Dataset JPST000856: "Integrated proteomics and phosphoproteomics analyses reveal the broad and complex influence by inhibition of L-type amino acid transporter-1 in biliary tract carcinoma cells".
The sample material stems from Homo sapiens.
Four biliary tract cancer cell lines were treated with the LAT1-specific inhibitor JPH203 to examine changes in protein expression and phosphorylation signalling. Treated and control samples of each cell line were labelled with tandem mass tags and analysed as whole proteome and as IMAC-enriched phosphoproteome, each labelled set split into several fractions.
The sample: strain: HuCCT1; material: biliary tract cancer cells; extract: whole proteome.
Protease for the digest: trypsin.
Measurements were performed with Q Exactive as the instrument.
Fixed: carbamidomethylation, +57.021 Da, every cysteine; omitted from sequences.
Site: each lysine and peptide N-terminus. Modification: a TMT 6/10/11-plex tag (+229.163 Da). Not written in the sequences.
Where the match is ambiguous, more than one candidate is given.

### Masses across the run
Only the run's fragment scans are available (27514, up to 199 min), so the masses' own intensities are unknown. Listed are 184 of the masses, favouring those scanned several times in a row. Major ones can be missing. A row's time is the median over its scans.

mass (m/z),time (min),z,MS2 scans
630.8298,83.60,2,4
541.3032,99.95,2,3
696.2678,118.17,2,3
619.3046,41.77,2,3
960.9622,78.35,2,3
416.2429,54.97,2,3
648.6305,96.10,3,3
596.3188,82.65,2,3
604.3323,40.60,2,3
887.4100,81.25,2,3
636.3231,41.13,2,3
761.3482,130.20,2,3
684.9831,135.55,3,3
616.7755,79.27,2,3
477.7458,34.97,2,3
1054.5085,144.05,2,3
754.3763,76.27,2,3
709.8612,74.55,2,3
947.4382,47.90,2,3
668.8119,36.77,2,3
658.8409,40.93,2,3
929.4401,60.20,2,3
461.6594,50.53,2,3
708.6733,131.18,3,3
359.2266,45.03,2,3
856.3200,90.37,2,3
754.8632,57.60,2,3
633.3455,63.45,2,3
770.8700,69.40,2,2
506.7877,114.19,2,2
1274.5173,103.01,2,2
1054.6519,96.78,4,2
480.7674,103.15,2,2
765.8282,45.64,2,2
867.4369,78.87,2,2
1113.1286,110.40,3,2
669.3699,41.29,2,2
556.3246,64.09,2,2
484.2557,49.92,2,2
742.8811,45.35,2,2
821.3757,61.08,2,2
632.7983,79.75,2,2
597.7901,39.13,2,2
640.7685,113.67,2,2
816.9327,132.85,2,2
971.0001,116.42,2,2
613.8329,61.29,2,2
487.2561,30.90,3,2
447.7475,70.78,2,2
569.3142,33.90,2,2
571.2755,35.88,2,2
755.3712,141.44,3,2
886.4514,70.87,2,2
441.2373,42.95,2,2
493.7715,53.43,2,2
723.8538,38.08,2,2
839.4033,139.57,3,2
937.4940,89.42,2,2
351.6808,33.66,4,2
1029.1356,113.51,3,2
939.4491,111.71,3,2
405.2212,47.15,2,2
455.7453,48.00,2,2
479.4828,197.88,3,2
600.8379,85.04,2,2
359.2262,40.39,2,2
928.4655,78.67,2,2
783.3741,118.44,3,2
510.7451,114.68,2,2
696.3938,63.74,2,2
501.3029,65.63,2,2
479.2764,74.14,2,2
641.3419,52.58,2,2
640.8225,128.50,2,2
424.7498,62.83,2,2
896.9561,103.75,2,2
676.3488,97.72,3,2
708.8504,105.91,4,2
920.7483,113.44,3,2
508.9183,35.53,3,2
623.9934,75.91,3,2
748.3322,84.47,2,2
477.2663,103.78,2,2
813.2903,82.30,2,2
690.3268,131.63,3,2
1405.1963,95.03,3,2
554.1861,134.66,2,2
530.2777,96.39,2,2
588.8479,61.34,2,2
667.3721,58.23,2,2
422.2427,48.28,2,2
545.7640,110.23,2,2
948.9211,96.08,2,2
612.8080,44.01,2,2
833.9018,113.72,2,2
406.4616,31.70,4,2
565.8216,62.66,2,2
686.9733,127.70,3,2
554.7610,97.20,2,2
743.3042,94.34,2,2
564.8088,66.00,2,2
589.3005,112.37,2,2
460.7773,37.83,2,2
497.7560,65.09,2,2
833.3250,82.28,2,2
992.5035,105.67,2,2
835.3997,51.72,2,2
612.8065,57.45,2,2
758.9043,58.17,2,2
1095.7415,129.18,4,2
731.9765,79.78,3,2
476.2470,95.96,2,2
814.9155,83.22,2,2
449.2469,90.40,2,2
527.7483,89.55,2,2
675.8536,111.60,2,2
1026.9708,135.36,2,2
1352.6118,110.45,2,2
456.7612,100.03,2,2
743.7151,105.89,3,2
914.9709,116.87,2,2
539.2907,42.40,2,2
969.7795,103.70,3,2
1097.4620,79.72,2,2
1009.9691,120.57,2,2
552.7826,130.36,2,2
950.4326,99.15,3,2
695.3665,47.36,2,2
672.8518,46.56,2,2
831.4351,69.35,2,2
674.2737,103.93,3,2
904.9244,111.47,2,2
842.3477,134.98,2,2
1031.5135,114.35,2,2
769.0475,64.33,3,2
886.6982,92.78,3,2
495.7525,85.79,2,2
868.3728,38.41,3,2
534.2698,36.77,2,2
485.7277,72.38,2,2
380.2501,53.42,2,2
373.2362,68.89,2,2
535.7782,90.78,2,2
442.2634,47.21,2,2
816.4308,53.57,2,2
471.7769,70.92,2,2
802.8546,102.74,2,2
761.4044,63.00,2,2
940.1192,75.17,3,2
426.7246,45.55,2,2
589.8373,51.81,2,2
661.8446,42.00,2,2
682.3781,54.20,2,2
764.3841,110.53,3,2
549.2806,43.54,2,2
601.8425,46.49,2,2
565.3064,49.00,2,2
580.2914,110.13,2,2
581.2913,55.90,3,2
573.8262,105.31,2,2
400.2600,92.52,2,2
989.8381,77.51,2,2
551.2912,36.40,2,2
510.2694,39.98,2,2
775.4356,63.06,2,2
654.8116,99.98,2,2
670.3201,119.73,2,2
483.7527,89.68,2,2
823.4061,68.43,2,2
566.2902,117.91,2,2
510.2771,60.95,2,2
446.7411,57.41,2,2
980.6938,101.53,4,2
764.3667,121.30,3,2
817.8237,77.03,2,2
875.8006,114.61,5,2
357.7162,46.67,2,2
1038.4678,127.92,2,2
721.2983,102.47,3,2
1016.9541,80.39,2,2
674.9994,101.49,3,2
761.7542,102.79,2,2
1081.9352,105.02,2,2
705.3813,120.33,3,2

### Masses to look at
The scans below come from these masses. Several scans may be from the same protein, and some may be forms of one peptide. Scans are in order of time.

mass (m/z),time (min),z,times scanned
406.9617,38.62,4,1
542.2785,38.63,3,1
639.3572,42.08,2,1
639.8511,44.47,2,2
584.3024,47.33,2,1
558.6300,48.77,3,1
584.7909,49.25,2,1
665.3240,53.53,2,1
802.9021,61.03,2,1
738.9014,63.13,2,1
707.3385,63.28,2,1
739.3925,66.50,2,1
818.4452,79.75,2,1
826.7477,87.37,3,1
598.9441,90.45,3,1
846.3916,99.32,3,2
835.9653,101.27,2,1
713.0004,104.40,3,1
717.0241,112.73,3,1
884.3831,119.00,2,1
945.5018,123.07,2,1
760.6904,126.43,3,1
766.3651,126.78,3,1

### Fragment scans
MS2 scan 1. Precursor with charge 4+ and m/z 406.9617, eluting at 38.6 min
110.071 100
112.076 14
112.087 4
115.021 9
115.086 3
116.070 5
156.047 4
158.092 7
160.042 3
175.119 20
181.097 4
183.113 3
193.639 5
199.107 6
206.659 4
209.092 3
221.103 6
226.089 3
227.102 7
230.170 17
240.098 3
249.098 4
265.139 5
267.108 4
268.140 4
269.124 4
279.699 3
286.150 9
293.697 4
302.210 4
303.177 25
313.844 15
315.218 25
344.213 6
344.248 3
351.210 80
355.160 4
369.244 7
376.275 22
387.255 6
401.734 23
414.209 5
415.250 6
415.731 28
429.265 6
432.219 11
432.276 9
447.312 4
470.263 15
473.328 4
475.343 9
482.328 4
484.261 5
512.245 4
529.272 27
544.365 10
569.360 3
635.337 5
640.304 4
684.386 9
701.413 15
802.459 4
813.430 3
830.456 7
Sequence: RLSDEHEPEQR
Assignment confidence: confident, 99%
Runners-up: n/a
Identified fragments:
  110.071 imm. H
  112.087 imm. R-NH3
  158.092 y1-NH3
  175.119 y1
  193.639 b1++
  199.107 EP-CO internal
  209.092 EP-H2O internal
  227.102 EP internal
  230.170 whole tag
  249.098 EH-H2O internal
  265.139 y4++
  267.108 EH internal
  286.150 y2-NH3
  293.697 b3++
  303.177 y2
  351.210 b4++
  355.160 PEQ internal
  414.209 y3-H2O
  415.731 b5++
  432.219 y3
  482.328 b2-NH3
  484.261 b6++
  512.245 y4-NH3
  529.272 y4
  569.360 b3-NH3
  640.304 y5-H2O
  684.386 b4-NH3
  701.413 b4
  802.459 a5
  813.430 b5-NH3
  830.456 b5

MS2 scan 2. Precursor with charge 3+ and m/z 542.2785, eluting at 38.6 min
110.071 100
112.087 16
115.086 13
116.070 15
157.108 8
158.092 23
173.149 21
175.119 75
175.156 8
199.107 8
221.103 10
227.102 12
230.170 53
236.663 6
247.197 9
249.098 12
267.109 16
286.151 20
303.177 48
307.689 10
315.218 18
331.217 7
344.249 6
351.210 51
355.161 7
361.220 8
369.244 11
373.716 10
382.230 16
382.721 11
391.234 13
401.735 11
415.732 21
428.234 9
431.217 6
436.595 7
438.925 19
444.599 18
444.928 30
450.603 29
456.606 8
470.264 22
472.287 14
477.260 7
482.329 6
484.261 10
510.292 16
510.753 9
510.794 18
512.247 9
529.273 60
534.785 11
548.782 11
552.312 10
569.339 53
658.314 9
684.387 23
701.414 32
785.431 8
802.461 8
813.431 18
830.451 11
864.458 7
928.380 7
The same neutral mass as scan 1, in a different charge state and at about the same time. Recurring here: scan 1's b4, b4++, b5, b5++, b6++, y1, y2 and y4.
Sequence: RLSDEHEPEQR
Assignment confidence: confident, 99%
Runners-up: n/a
Identified fragments:
  110.071 imm. H
  112.087 imm. R-NH3
  157.108 y1-H2O
  158.092 y1-NH3
  175.119 y1
  199.107 EP-CO internal
  227.102 EP internal
  230.170 whole tag
  249.098 EH-H2O internal
  267.109 EH internal
  286.151 y2-NH3
  303.177 y2
  351.210 b4++
  355.161 PEQ internal
  415.732 b5++
  482.329 b2-NH3
  484.261 b6++
  512.247 y4-NH3
  529.273 y4
  548.782 b7++
  658.314 y5
  684.387 b4-NH3
  701.414 b4
  802.461 a5
  813.431 b5-NH3
  830.451 b5

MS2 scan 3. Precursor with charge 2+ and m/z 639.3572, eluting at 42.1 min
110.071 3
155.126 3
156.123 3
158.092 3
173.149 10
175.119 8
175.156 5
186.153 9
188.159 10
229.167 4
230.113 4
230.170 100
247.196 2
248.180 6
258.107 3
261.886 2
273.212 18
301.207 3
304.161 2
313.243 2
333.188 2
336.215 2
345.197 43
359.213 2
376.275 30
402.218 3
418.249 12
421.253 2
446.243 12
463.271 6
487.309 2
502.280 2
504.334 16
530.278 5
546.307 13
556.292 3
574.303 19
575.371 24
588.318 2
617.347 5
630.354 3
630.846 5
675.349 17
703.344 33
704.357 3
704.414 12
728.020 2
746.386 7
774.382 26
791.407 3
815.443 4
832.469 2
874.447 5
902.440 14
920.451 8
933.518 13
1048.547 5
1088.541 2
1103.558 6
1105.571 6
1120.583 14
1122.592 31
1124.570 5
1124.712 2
Sequence: DTQEAQK
Assignment confidence: confident, 99%
Runners-up: n/a
Identified fragments:
  230.113 TQ internal
  230.170 whole tag
  258.107 QE internal
  345.197 b1
  376.275 y1
  418.249 a2
  446.243 b2
  487.309 y2-NH3
  504.334 y2
  546.307 a3
  556.292 b3-H2O
  574.303 b3
  575.371 y3
  630.354 precursor-H2O++
  630.846 precursor-NH3++
  675.349 a4
  703.344 b4
  704.414 y4
  746.386 a5
  774.382 b5
  815.443 y5-NH3
  832.469 y5
  874.447 a6
  902.440 b6
  933.518 y6

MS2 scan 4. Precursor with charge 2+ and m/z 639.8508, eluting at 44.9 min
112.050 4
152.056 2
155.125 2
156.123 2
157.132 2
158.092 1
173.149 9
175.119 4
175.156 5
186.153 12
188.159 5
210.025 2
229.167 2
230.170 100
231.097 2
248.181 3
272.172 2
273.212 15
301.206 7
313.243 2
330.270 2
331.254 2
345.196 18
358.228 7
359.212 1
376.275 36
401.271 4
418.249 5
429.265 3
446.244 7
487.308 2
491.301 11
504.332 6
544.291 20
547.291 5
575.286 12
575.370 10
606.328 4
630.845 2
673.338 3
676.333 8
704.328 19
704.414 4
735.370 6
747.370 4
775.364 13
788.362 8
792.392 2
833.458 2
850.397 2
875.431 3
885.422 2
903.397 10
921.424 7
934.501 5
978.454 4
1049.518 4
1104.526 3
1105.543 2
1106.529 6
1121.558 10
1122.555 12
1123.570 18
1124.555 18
Against scan 3, this peptide measures about 0.99 Da heavier. The peaks in common include scan 3's b1, b2, y1, y2, y3 and y4. Moved by the same mass: scan 3's b3 to 575.286, b4 to 704.328, b5 to 775.364, y5 to 833.458, y6 to 934.501.
Sequence: DTQ[+0.9840]EAQK
Assignment confidence: confident, 98%
Runners-up: n/a
Identified fragments:
  230.170 whole tag
  345.196 b1
  376.275 y1
  418.249 a2
  446.244 b2
  487.308 y2-NH3
  504.332 y2
  547.291 a3
  575.286 b3
  575.370 y3
  630.845 precursor-H2O++
  676.333 a4
  704.328 b4
  704.414 y4
  747.370 a5
  775.364 b5
  833.458 y5
  934.501 y6

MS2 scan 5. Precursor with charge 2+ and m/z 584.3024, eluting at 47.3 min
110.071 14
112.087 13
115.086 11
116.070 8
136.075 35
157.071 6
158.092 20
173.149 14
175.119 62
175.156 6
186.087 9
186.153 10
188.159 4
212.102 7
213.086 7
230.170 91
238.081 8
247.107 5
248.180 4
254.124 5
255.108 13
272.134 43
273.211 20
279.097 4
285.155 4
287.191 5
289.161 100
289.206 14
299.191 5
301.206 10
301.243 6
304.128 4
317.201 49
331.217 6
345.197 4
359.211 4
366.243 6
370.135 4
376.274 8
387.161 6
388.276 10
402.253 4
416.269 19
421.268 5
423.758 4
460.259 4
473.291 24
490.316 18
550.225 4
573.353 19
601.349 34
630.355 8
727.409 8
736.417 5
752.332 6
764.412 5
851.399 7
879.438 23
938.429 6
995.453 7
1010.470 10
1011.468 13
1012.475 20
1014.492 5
Sequence: SVGQYDNR
Assignment confidence: confident, 99%
Runners-up: n/a
Identified fragments:
  112.087 imm. R-NH3
  136.075 imm. Y
  158.092 y1-NH3
  175.119 y1
  186.087 GQ internal
  230.170 whole tag
  272.134 y2-NH3
  279.097 YD internal
  285.155 VGQ internal
  289.161 y2
  289.206 a1
  317.201 b1
  387.161 y3-NH3
  388.276 a2
  416.269 b2
  473.291 b3
  550.225 y4-NH3
  573.353 a4
  601.349 b4
  736.417 a5
  752.332 y6
  764.412 b5
  851.399 y7
  879.438 b6

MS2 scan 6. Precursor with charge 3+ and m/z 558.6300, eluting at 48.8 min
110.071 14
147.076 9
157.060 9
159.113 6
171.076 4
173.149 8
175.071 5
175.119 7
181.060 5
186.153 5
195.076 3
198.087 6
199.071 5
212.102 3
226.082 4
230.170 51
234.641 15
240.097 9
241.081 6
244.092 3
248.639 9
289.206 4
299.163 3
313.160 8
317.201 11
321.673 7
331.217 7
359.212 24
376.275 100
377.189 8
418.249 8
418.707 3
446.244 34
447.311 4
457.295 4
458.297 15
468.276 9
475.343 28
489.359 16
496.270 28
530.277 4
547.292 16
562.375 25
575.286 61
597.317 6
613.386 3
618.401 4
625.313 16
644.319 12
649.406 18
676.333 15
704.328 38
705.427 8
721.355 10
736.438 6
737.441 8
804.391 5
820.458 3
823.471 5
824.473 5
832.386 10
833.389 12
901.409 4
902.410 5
Sequence: EHEQTDSEIK
Assignment confidence: confident, 99%
Runners-up: n/a
Identified fragments:
  110.071 imm. H
  230.170 whole tag
  248.639 b2++
  313.160 b3++
  331.217 a1
  359.212 b1
  376.275 y1
  377.189 b4++
  418.707 b5-H2O++
  468.276 a2
  489.359 y2
  496.270 b2
  597.317 a3
  618.401 y3
  625.313 b3
  705.427 y4
  820.458 y5

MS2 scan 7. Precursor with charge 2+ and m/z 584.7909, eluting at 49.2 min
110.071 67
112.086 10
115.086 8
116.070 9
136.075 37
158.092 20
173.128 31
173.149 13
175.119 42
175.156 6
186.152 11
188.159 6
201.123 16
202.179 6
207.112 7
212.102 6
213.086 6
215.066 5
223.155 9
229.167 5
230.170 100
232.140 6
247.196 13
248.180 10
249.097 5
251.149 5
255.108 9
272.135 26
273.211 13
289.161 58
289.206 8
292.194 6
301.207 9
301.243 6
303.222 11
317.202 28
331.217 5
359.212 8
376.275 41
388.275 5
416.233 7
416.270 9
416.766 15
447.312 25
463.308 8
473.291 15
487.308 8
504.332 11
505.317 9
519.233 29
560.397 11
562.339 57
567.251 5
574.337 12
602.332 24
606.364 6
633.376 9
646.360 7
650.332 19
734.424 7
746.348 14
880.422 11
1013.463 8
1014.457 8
Compared with scan 5, the neutral mass is about 0.98 Da heavier. The peaks in common include that scan's b1, b2, b3, y1 and y2. Shifted by that mass: that scan's b4 to 602.332, b6 to 880.422.
Sequence: SVGQ[+0.9840]YDNR
Assignment confidence: confident, 99%
Runners-up: n/a
Identified fragments:
  112.086 imm. R-NH3
  136.075 imm. Y
  158.092 y1-NH3
  175.119 y1
  230.170 whole tag
  272.135 y2-NH3
  289.161 y2
  289.206 a1
  317.202 b1
  388.275 a2
  416.270 b2
  473.291 b3
  567.251 y4
  574.337 a4
  602.332 b4
  880.422 b6

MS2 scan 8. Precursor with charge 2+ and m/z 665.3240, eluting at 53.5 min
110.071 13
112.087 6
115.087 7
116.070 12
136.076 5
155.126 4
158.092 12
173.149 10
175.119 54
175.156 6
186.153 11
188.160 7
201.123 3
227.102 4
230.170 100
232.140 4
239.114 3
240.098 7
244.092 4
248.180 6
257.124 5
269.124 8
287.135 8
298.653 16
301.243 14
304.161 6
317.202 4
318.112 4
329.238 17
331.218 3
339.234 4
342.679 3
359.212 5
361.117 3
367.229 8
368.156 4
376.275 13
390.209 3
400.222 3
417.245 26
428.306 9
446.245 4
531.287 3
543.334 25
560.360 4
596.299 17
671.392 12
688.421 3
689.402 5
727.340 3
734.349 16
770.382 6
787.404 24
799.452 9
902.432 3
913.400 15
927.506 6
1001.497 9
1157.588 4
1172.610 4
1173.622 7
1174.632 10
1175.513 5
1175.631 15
Sequence: HNDMADLER
Assignment confidence: confident, 99%
Runners-up: n/a
Identified fragments:
  110.071 imm. H
  112.087 imm. R-NH3
  158.092 y1-NH3
  175.119 y1
  230.170 whole tag
  287.135 y2-NH3
  304.161 y2
  318.112 DMA internal
  339.234 a1
  361.117 NDM internal
  367.229 b1
  400.222 y3-NH3
  417.245 y3
  596.299 b3
  727.340 b4
  734.349 y6
  913.400 b6

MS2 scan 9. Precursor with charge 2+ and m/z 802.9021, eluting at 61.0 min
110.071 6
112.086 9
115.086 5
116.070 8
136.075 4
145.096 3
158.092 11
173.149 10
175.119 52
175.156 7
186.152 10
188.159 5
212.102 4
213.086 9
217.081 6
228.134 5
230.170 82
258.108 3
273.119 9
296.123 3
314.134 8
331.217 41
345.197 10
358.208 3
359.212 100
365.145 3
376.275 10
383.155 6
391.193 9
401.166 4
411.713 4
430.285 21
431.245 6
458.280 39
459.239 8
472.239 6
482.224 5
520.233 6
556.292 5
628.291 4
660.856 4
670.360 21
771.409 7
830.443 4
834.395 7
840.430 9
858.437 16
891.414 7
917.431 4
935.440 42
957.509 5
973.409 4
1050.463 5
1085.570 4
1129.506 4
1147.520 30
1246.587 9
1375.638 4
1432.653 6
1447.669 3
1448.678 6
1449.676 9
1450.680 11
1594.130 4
Sequence: Q[+0.9840]VPDTSVQETDR
Assignment confidence: confident, 99%
Runners-up: n/a
Identified fragments:
  112.086 imm. R-NH3
  158.092 y1-NH3
  175.119 y1
  213.086 PD internal
  217.081 DT internal
  228.134 VQ internal
  230.170 whole tag
  258.108 QE internal
  273.119 y2-NH3
  296.123 PDT-H2O internal
  314.134 PDT internal
  331.217 a1
  359.212 b1
  391.193 y3
  401.166 PDTS internal
  430.285 a2
  458.280 b2
  520.233 y4
  628.291 PDTSVQ internal
  670.360 b4
  771.409 b5
  830.443 a6
  834.395 y7
  840.430 b6-H2O
  858.437 b6
  917.431 y8-H2O
  935.440 y8
  957.509 b7
  1050.463 y9
  1085.570 b8
  1129.506 y10-H2O
  1147.520 y10
  1246.587 y11

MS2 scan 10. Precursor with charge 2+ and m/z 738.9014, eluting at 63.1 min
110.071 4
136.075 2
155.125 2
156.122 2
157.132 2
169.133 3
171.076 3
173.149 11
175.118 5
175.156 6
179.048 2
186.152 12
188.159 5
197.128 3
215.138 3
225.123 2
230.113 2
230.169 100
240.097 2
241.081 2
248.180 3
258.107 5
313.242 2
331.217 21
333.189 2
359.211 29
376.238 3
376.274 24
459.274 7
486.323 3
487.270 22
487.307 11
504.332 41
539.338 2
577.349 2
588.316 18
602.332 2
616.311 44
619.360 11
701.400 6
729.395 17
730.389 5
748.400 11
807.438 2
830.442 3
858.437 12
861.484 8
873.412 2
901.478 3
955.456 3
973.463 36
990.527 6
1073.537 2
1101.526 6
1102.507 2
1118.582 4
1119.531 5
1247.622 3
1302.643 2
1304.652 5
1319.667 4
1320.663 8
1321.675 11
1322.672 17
Sequence: EQEIEDQK
Assignment confidence: confident, 99%
Runners-up: n/a
Identified fragments:
  230.113 QE-CO internal
  230.169 whole tag
  240.097 QE-H2O internal
  258.107 QE internal
  331.217 a1
  359.211 b1
  376.274 y1
  459.274 a2
  486.323 y2-H2O
  487.270 b2
  487.307 y2-NH3
  504.332 y2
  588.316 a3
  602.332 y3-NH3
  616.311 b3
  619.360 y3
  701.400 a4
  729.395 b4
  730.389 precursor-NH3++
  748.400 y4
  830.442 a5
  858.437 b5
  861.484 y5
  955.456 b6-H2O
  973.463 b6
  990.527 y6
  1101.526 b7
  1118.582 y7

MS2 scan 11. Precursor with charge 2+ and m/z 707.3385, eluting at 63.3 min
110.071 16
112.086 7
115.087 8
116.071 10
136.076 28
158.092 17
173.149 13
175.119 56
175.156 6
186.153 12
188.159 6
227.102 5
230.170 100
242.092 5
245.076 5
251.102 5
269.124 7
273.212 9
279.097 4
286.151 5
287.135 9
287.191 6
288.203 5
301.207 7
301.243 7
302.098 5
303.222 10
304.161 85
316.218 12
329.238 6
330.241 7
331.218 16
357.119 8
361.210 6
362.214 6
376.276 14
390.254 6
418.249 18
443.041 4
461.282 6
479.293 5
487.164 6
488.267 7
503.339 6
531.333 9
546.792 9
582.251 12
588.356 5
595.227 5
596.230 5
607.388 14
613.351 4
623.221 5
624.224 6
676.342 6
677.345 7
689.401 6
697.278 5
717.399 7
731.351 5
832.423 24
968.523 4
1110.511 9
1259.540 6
Sequence: TSIGEDYDER
Assignment confidence: confident, 99%
Runners-up: n/a
Identified fragments:
  112.086 imm. R-NH3
  136.076 imm. Y
  158.092 y1-NH3
  175.119 y1
  230.170 whole tag
  245.076 ED internal
  251.102 DY-CO internal
  279.097 DY internal
  286.151 y2-H2O
  287.135 y2-NH3
  302.098 GED internal
  303.222 a1
  304.161 y2
  331.218 b1
  390.254 a2
  418.249 b2
  503.339 a3
  531.333 b3
  582.251 y4
  588.356 b4
  689.401 a5
  697.278 y5
  717.399 b5
  832.423 b6
  1110.511 b8

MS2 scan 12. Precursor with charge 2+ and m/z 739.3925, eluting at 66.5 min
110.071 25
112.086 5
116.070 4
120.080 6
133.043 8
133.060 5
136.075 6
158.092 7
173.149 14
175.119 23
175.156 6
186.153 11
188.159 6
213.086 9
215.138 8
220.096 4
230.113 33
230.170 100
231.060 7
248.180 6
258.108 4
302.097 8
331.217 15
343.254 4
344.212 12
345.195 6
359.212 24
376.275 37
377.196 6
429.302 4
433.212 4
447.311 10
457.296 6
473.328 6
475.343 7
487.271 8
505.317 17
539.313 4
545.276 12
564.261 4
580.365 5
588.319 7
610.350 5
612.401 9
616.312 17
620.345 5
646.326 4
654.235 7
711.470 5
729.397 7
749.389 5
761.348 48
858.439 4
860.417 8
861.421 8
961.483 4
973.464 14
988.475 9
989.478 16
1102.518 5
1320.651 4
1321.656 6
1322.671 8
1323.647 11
Relative to scan 10, the neutral mass is about 0.98 Da heavier. Shared peaks include that scan's b1, b2, b3, b4, b5, b6 and y1. Shifted by that mass: scan 10's b7 to 1102.518, y2 to 505.317, y3 to 620.345, y4 to 749.389.
Sequence: EQEIEDQ[+0.9840]K
Assignment confidence: confident, 99%
Runners-up: n/a
Identified fragments:
  230.170 whole tag
  331.217 a1
  359.212 b1
  376.275 y1
  487.271 b2
  505.317 y2
  588.319 a3
  616.312 b3
  620.345 y3
  729.397 b4
  749.389 y4
  858.439 b5
  973.464 b6
  1102.518 b7

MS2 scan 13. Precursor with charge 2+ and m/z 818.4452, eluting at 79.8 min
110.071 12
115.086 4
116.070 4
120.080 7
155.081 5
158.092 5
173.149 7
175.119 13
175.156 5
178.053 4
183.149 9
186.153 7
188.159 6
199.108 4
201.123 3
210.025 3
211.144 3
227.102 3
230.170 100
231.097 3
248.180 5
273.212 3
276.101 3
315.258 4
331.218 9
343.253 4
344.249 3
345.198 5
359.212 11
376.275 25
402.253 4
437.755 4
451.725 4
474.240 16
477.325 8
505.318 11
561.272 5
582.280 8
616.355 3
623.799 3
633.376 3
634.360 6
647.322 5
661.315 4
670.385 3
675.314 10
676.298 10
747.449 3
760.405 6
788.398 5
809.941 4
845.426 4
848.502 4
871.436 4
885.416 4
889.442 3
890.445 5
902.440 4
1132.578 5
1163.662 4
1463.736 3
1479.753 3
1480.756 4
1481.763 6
Sequence: EDSNLTLQ[+0.9840]EK
Assignment confidence: confident, 98%
Runners-up: n/a
Identified fragments:
  230.170 whole tag
  331.218 a1
  359.212 b1
  376.275 y1
  474.240 b2
  505.318 y2
  561.272 b3
  616.355 y3-H2O
  634.360 y3
  647.322 a4
  675.314 b4
  747.449 y4
  760.405 a5
  788.398 b5
  871.436 b6-H2O
  889.442 b6

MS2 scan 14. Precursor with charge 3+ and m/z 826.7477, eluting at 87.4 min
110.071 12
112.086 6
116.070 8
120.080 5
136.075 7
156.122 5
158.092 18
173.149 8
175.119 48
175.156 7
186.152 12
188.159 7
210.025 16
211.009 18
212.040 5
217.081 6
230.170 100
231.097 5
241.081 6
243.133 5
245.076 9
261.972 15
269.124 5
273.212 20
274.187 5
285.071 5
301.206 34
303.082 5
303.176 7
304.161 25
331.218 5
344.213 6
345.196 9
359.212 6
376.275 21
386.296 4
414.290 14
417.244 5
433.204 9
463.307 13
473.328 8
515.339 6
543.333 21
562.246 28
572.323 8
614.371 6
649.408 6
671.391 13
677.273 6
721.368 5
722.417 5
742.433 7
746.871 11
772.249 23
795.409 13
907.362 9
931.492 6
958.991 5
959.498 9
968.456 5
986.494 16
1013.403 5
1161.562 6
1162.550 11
Sequence: AIEAGAEDVKETEDEEER
Assignment confidence: confident, 99%
Runners-up: n/a
Identified fragments:
  112.086 imm. R-NH3
  158.092 y1-NH3
  175.119 y1
  217.081 ED-CO internal
  230.170 whole tag
  231.097 ET internal
  243.133 IE internal
  245.076 ED internal
  273.212 a1
  301.206 b1
  304.161 y2
  386.296 a2
  414.290 b2
  433.204 y3
  515.339 a3
  543.333 b3
  562.246 y4
  614.371 b4
  671.391 b5
  677.273 y5
  742.433 b6
  746.871 y10++
  907.362 y7
  958.991 b14++
  959.498 b14++ M+1
  968.456 y15++
  986.494 b8

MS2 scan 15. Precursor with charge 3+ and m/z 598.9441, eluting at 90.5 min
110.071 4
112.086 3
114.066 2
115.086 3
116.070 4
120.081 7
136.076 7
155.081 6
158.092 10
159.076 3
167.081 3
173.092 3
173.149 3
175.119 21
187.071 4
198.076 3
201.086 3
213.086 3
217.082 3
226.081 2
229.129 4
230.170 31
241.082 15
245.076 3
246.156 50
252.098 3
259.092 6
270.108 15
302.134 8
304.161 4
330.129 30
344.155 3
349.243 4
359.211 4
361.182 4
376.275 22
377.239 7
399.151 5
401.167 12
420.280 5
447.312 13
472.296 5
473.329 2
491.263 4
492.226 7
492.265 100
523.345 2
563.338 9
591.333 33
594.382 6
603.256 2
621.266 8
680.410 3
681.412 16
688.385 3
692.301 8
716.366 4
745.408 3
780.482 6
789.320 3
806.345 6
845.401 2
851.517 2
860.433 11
Sequence: FDVPGDENAEMDAR
Assignment confidence: confident, 99%
Runners-up: n/a
Identified fragments:
  112.086 imm. R-NH3
  120.081 imm. F
  155.081 PG internal
  158.092 y1-NH3
  159.076 DA-CO internal
  173.092 AE-CO internal
  175.119 y1
  187.071 DA internal
  201.086 AE internal
  217.082 DE-CO internal
  229.129 y2-NH3
  230.170 whole tag
  245.076 DE internal
  246.156 y2
  270.108 PGD internal
  302.134 y5-H2O++
  344.155 y3-NH3
  349.243 a1
  361.182 y3
  377.239 b1
  399.151 PGDE internal
  492.226 y4
  492.265 b2
  563.338 a3
  591.333 b3
  603.256 y5-H2O
  621.266 y5
  688.385 b4
  692.301 y6
  745.408 b5
  789.320 y7-NH3
  806.345 y7
  860.433 b6

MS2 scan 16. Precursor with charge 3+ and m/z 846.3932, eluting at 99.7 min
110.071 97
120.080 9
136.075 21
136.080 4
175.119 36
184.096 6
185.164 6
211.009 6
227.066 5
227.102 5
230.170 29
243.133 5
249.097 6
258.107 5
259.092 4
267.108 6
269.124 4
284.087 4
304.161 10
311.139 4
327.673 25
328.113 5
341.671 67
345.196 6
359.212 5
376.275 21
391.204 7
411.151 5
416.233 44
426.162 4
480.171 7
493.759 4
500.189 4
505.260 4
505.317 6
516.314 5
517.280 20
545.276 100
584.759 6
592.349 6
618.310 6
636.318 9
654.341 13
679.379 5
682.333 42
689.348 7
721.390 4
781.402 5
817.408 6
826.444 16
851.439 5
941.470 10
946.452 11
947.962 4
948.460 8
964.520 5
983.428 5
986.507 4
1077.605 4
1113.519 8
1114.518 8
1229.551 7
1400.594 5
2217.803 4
Sequence: ADEHVIDQGDDGDN[+0.9840]FYVIER
Assignment confidence: confident, 99%
Runners-up: n/a
Identified fragments:
  110.071 imm. H
  120.080 imm. F
  136.075 imm. Y
  175.119 y1
  230.170 whole tag
  243.133 IE internal
  249.097 EH-H2O internal
  267.108 EH internal
  304.161 y2
  311.139 FY internal
  341.671 b4++
  391.204 b5++
  416.233 b2
  426.162 N[+0.9840]FY internal
  505.260 b7++
  516.314 y4
  517.280 a3
  545.276 b3
  654.341 a4
  679.379 y5
  682.333 b4
  781.402 b5
  826.444 y6
  941.470 y7
  1113.519 y9
  1114.518 y9 M+1
  1400.594 y12

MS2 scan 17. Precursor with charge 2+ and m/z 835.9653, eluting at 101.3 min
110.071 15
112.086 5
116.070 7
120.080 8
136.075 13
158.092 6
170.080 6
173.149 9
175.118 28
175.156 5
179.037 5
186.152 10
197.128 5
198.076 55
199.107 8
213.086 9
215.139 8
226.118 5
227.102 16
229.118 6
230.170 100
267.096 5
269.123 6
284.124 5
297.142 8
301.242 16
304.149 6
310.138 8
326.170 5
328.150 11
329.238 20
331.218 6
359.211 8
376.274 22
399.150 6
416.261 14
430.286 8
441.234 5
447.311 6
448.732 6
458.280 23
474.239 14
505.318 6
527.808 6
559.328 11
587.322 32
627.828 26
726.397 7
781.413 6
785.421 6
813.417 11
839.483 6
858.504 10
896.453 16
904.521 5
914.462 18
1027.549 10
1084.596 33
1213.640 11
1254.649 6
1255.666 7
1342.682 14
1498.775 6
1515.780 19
Sequence: VEEPETLVELQR
Assignment confidence: confident, 99%
Runners-up: n/a
Identified fragments:
  112.086 imm. R-NH3
  158.092 y1-NH3
  175.118 y1
  230.170 whole tag
  301.242 a1
  310.138 PET-H2O internal
  328.150 PET internal
  329.238 b1
  416.261 y3
  430.286 a2
  441.234 PETL internal
  458.280 b2
  559.328 a3
  587.322 b3
  785.421 a5
  813.417 b5
  858.504 y7
  896.453 b6-H2O
  914.462 b6
  1027.549 b7
  1084.596 y9
  1213.640 y10
  1255.666 b9
  1342.682 y11

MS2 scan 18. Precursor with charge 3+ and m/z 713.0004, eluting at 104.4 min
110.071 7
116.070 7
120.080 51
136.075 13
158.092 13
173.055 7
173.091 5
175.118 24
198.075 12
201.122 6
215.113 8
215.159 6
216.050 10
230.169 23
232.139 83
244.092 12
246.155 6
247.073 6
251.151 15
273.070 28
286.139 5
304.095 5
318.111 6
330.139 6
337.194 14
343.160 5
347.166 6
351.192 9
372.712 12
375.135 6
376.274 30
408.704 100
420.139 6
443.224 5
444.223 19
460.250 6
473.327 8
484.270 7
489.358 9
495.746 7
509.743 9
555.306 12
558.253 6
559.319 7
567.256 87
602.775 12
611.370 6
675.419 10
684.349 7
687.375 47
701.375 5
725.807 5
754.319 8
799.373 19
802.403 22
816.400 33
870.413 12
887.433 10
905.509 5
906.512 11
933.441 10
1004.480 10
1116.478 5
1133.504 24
Sequence: RDAEDAMDAMDGAVLDGR
Assignment confidence: confident, 99%
Runners-up: n/a
Identified fragments:
  158.092 y1-NH3
  173.055 DG internal
  175.118 y1
  215.113 y2-NH3
  230.169 whole tag
  232.139 y2
  244.092 DGA internal
  247.073 MD internal
  251.151 b2++
  286.139 LDG internal
  304.095 MDG internal
  318.111 DAM internal
  330.139 y3-NH3
  343.160 DGAV internal
  347.166 y3
  351.192 b4++
  408.704 b5++
  443.224 y4-NH3
  444.223 b6++
  460.250 y4
  484.270 b2-NH3
  509.743 b7++
  555.306 b3-NH3
  558.253 b8-H2O++
  559.319 y5
  567.256 b8++
  602.775 b9++
  684.349 b4-NH3
  687.375 y7
  701.375 b4
  725.807 b11++
  754.319 b12++
  799.373 b5-NH3
  802.403 y8
  816.400 b5
  870.413 b6-NH3
  887.433 b6
  933.441 y9
  1004.480 y10
  1116.478 b8-NH3
  1133.504 b8

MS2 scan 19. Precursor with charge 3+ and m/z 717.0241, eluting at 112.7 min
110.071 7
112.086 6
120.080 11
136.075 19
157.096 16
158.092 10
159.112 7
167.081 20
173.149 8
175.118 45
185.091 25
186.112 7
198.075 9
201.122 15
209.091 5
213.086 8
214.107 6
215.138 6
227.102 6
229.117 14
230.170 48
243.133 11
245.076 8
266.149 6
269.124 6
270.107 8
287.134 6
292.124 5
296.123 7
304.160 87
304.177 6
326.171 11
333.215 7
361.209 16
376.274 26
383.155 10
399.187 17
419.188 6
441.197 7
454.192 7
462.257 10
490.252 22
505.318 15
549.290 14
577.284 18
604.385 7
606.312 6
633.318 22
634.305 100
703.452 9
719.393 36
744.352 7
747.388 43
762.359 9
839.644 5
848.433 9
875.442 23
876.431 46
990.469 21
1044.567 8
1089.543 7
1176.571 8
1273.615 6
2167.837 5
Sequence: MESGIEPSVDLETLDER
Assignment confidence: confident, 99%
Runners-up: n/a
Identified fragments:
  112.086 imm. R-NH3
  157.096 PS-CO internal
  158.092 y1-NH3
  167.081 PS-H2O internal
  175.118 y1
  185.091 PS internal
  201.122 DL-CO internal
  209.091 EP-H2O internal
  215.138 TL internal
  227.102 EP internal
  229.117 DL internal
  230.170 whole tag
  243.133 IE internal
  245.076 DE internal
  287.134 y2-NH3
  304.160 y2
  333.215 a1
  361.209 b1
  399.187 PSVD internal
  419.188 y3
  462.257 a2
  490.252 b2
  549.290 a3
  577.284 b3
  606.312 a4
  633.318 y5
  634.305 b4
  719.393 a5
  744.352 y6-H2O
  747.388 b5
  762.359 y6
  848.433 a6
  875.442 y7
  876.431 b6
  990.469 y8
  1089.543 y9
  1176.571 y10
  1273.615 y11

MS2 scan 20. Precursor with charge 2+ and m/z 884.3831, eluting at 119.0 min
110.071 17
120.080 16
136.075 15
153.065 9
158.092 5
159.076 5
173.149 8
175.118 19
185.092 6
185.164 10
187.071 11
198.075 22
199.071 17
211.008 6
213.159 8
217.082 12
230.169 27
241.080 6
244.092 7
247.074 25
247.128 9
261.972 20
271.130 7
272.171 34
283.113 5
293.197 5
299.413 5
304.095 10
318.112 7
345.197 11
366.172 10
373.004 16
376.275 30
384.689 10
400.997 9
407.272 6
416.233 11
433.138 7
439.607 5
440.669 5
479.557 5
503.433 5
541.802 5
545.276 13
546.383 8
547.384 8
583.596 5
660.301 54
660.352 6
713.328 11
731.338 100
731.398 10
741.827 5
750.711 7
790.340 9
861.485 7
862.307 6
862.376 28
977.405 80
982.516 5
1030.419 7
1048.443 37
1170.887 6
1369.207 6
Sequence: DAEDAMDAMDGAVLD
Assignment confidence: confident, 99%
Runners-up: n/a
Identified fragments:
  230.169 whole tag
  244.092 DGA internal
  247.128 y2
  304.095 MDG internal
  318.112 DAM internal
  345.197 b1
  416.233 b2
  433.138 DAMD internal
  545.276 b3
  660.301 b4
  713.328 b5-H2O
  731.338 b5
  862.376 b6
  977.405 b7
  1048.443 b8

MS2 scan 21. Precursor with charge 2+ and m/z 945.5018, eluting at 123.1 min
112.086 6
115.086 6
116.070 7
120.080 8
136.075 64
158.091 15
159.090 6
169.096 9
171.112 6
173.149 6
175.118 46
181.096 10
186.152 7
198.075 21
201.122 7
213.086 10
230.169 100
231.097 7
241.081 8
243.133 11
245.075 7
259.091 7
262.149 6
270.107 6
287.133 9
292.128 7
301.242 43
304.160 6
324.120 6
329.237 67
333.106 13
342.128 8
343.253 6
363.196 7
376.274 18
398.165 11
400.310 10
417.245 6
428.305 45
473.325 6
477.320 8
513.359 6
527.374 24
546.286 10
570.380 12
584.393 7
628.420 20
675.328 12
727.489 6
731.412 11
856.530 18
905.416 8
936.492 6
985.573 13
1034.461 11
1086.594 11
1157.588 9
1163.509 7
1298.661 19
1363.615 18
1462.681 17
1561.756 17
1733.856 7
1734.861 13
Sequence: VVVTVEQ[+0.9840]TEEELER
Assignment confidence: confident, 99%
Runners-up: n/a
Identified fragments:
  112.086 imm. R-NH3
  158.091 y1-NH3
  175.118 y1
  201.122 VT internal
  213.086 Q[+0.9840]T-H2O internal
  230.169 whole tag
  231.097 Q[+0.9840]T internal
  241.081 EQ[+0.9840]-H2O internal
  243.133 EL internal
  259.091 EQ[+0.9840] internal
  287.133 y2-NH3
  301.242 a1
  304.160 y2
  329.237 b1
  400.310 a2
  417.245 y3
  428.305 b2
  527.374 b3
  546.286 y4
  628.420 b4
  675.328 y5
  727.489 b5
  856.530 b6
  905.416 y7
  936.492 precursor-H2O++
  985.573 b7
  1034.461 y8
  1163.509 y9
  1363.615 y11
  1462.681 y12
  1561.756 y13

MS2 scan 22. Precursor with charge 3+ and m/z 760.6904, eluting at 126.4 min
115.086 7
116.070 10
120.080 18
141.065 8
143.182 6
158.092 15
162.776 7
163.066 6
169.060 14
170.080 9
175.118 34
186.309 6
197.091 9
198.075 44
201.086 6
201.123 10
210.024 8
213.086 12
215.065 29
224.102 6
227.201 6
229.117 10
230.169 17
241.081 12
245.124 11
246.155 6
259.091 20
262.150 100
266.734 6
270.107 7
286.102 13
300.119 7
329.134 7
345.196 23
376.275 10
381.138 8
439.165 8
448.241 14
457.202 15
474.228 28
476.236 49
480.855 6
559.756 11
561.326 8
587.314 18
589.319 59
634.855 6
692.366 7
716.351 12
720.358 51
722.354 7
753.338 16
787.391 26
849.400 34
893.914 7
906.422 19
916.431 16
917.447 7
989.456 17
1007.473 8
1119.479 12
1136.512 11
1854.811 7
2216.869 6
Sequence: DMLMEGTEEVEAELPDSR
Assignment confidence: confident, 99%
Runners-up: n/a
Identified fragments:
  158.092 y1-NH3
  175.118 y1
  201.086 EA internal
  201.123 EV-CO internal
  213.086 PD internal
  229.117 EV internal
  230.169 whole tag
  241.081 EE-H2O internal
  245.124 y2-NH3
  259.091 EE internal
  262.150 y2
  300.119 PDS internal
  345.196 b1
  448.241 a2
  457.202 y4-NH3
  474.228 y4
  476.236 b2
  561.326 a3
  587.314 y5
  589.319 b3
  692.366 a4
  716.351 y6
  720.358 b4
  787.391 y7
  849.400 b5
  893.914 y16-H2O++
  906.422 b6
  916.431 y8
  989.456 b7-H2O
  1007.473 b7
  1136.512 b8

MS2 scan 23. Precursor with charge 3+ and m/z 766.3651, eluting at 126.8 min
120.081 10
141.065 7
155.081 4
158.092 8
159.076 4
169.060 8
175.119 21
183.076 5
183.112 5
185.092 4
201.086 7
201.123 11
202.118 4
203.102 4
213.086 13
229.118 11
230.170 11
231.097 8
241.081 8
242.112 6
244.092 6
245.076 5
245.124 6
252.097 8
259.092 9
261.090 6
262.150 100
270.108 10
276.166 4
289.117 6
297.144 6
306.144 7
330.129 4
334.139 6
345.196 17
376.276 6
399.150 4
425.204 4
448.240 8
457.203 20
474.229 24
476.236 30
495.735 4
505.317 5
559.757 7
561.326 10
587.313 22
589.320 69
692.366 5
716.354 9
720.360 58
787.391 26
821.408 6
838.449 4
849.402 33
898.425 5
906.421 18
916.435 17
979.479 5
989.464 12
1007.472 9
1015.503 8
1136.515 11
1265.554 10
Sequence: DMLM[+15.9949]EGTEEVEAELPDSR via the M+1 peak
Assignment confidence: fairly confident, 90%
Runners-up: n/a
Identified fragments:
  141.065 GT-H2O internal
  158.092 y1-NH3
  159.076 GT internal
  175.119 y1
  183.076 EA-H2O internal
  185.092 PD-CO internal
  201.086 EA internal
  201.123 EV-CO internal
  203.102 TE-CO internal
  213.086 PD internal
  229.118 EV internal
  230.170 whole tag
  231.097 TE internal
  241.081 EE-H2O internal
  245.124 y2-NH3
  259.092 EE internal
  262.150 y2
  330.129 EAE internal
  345.196 b1
  448.240 a2
  457.203 y4-NH3
  474.229 y4
  476.236 b2
  561.326 a3
  587.313 y5
  589.320 b3
  716.354 y6
  787.391 y7
  898.425 y8-H2O
  916.435 y8
  1015.503 y9

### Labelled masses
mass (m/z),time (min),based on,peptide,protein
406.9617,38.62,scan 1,RLSDEHEPEQR,DBR1
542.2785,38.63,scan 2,RLSDEHEPEQR,DBR1
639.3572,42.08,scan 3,DTQEAQK,IQGAP1
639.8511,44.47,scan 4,DTQ[+0.9840]EAQK,IQGAP1
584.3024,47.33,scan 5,SVGQYDNR,PRKAR2A
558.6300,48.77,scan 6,EHEQTDSEIK,TRIP11
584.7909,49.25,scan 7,SVGQ[+0.9840]YDNR,PRKAR2A
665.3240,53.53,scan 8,HNDMADLER,SPTLC1
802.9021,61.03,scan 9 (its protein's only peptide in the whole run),Q[+0.9840]VPDTSVQETDR,EMC4 (rests on one peptide)
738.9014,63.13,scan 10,EQEIEDQK,SPTLC1
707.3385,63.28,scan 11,TSIGEDYDER,PHB1
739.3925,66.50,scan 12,EQEIEDQ[+0.9840]K,SPTLC1
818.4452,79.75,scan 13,EDSNLTLQ[+0.9840]EK,IQGAP1
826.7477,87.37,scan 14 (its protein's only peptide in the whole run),AIEAGAEDVKETEDEEER,TACO1 (rests on one peptide)
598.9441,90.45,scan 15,FDVPGDENAEMDAR,IQGAP1
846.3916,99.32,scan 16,ADEHVIDQGDDGDN[+0.9840]FYVIER,PRKAR2A
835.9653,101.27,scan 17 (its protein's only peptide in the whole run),VEEPETLVELQR,ATPAF2 (rests on one peptide)
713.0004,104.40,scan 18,RDAEDAMDAMDGAVLDGR,SRSF2
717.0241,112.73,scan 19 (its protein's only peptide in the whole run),MESGIEPSVDLETLDER,GID8 (rests on one peptide)
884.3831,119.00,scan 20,DAEDAMDAMDGAVLD,SRSF2
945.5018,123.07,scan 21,VVVTVEQ[+0.9840]TEEELER,SPTLC1
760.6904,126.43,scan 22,DMLMEGTEEVEAELPDSR,TRIP11
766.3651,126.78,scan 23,DMLM[+15.9949]EGTEEVEAELPDSR via the M+1 peak,TRIP11

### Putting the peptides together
- Scans 3, 4, 13 and 15: 3 peptides of Ras GTPase-activating-like protein IQGAP1 (IQGAP1, P46940). These scans cover residues 616-622, 1369-1382 and 1446-1455 of its 1657 residues.
- Scans 5, 7 and 16: 2 peptides of cAMP-dependent protein kinase type II-alpha regulatory subunit (PRKAR2A, P13861). These scans cover residues 162-181 and 196-203 of its 404 residues.
- Scans 6, 22 and 23: 2 peptides of Thyroid receptor-interacting protein 11 (TRIP11, Q15643). These scans cover residues 36-53 and 1387-1396 of its 1979 residues.
- Scans 8, 10, 12 and 21: 3 peptides of Serine palmitoyltransferase 1 (SPTLC1, O15269). These scans cover residues 211-219, 223-230 and 446-459 of its 473 residues.
- Scans 18 and 20: 2 peptides of Serine/arginine-rich splicing factor 2 (SRSF2, Q01130). These scans cover residues 66-83 of its 221 residues.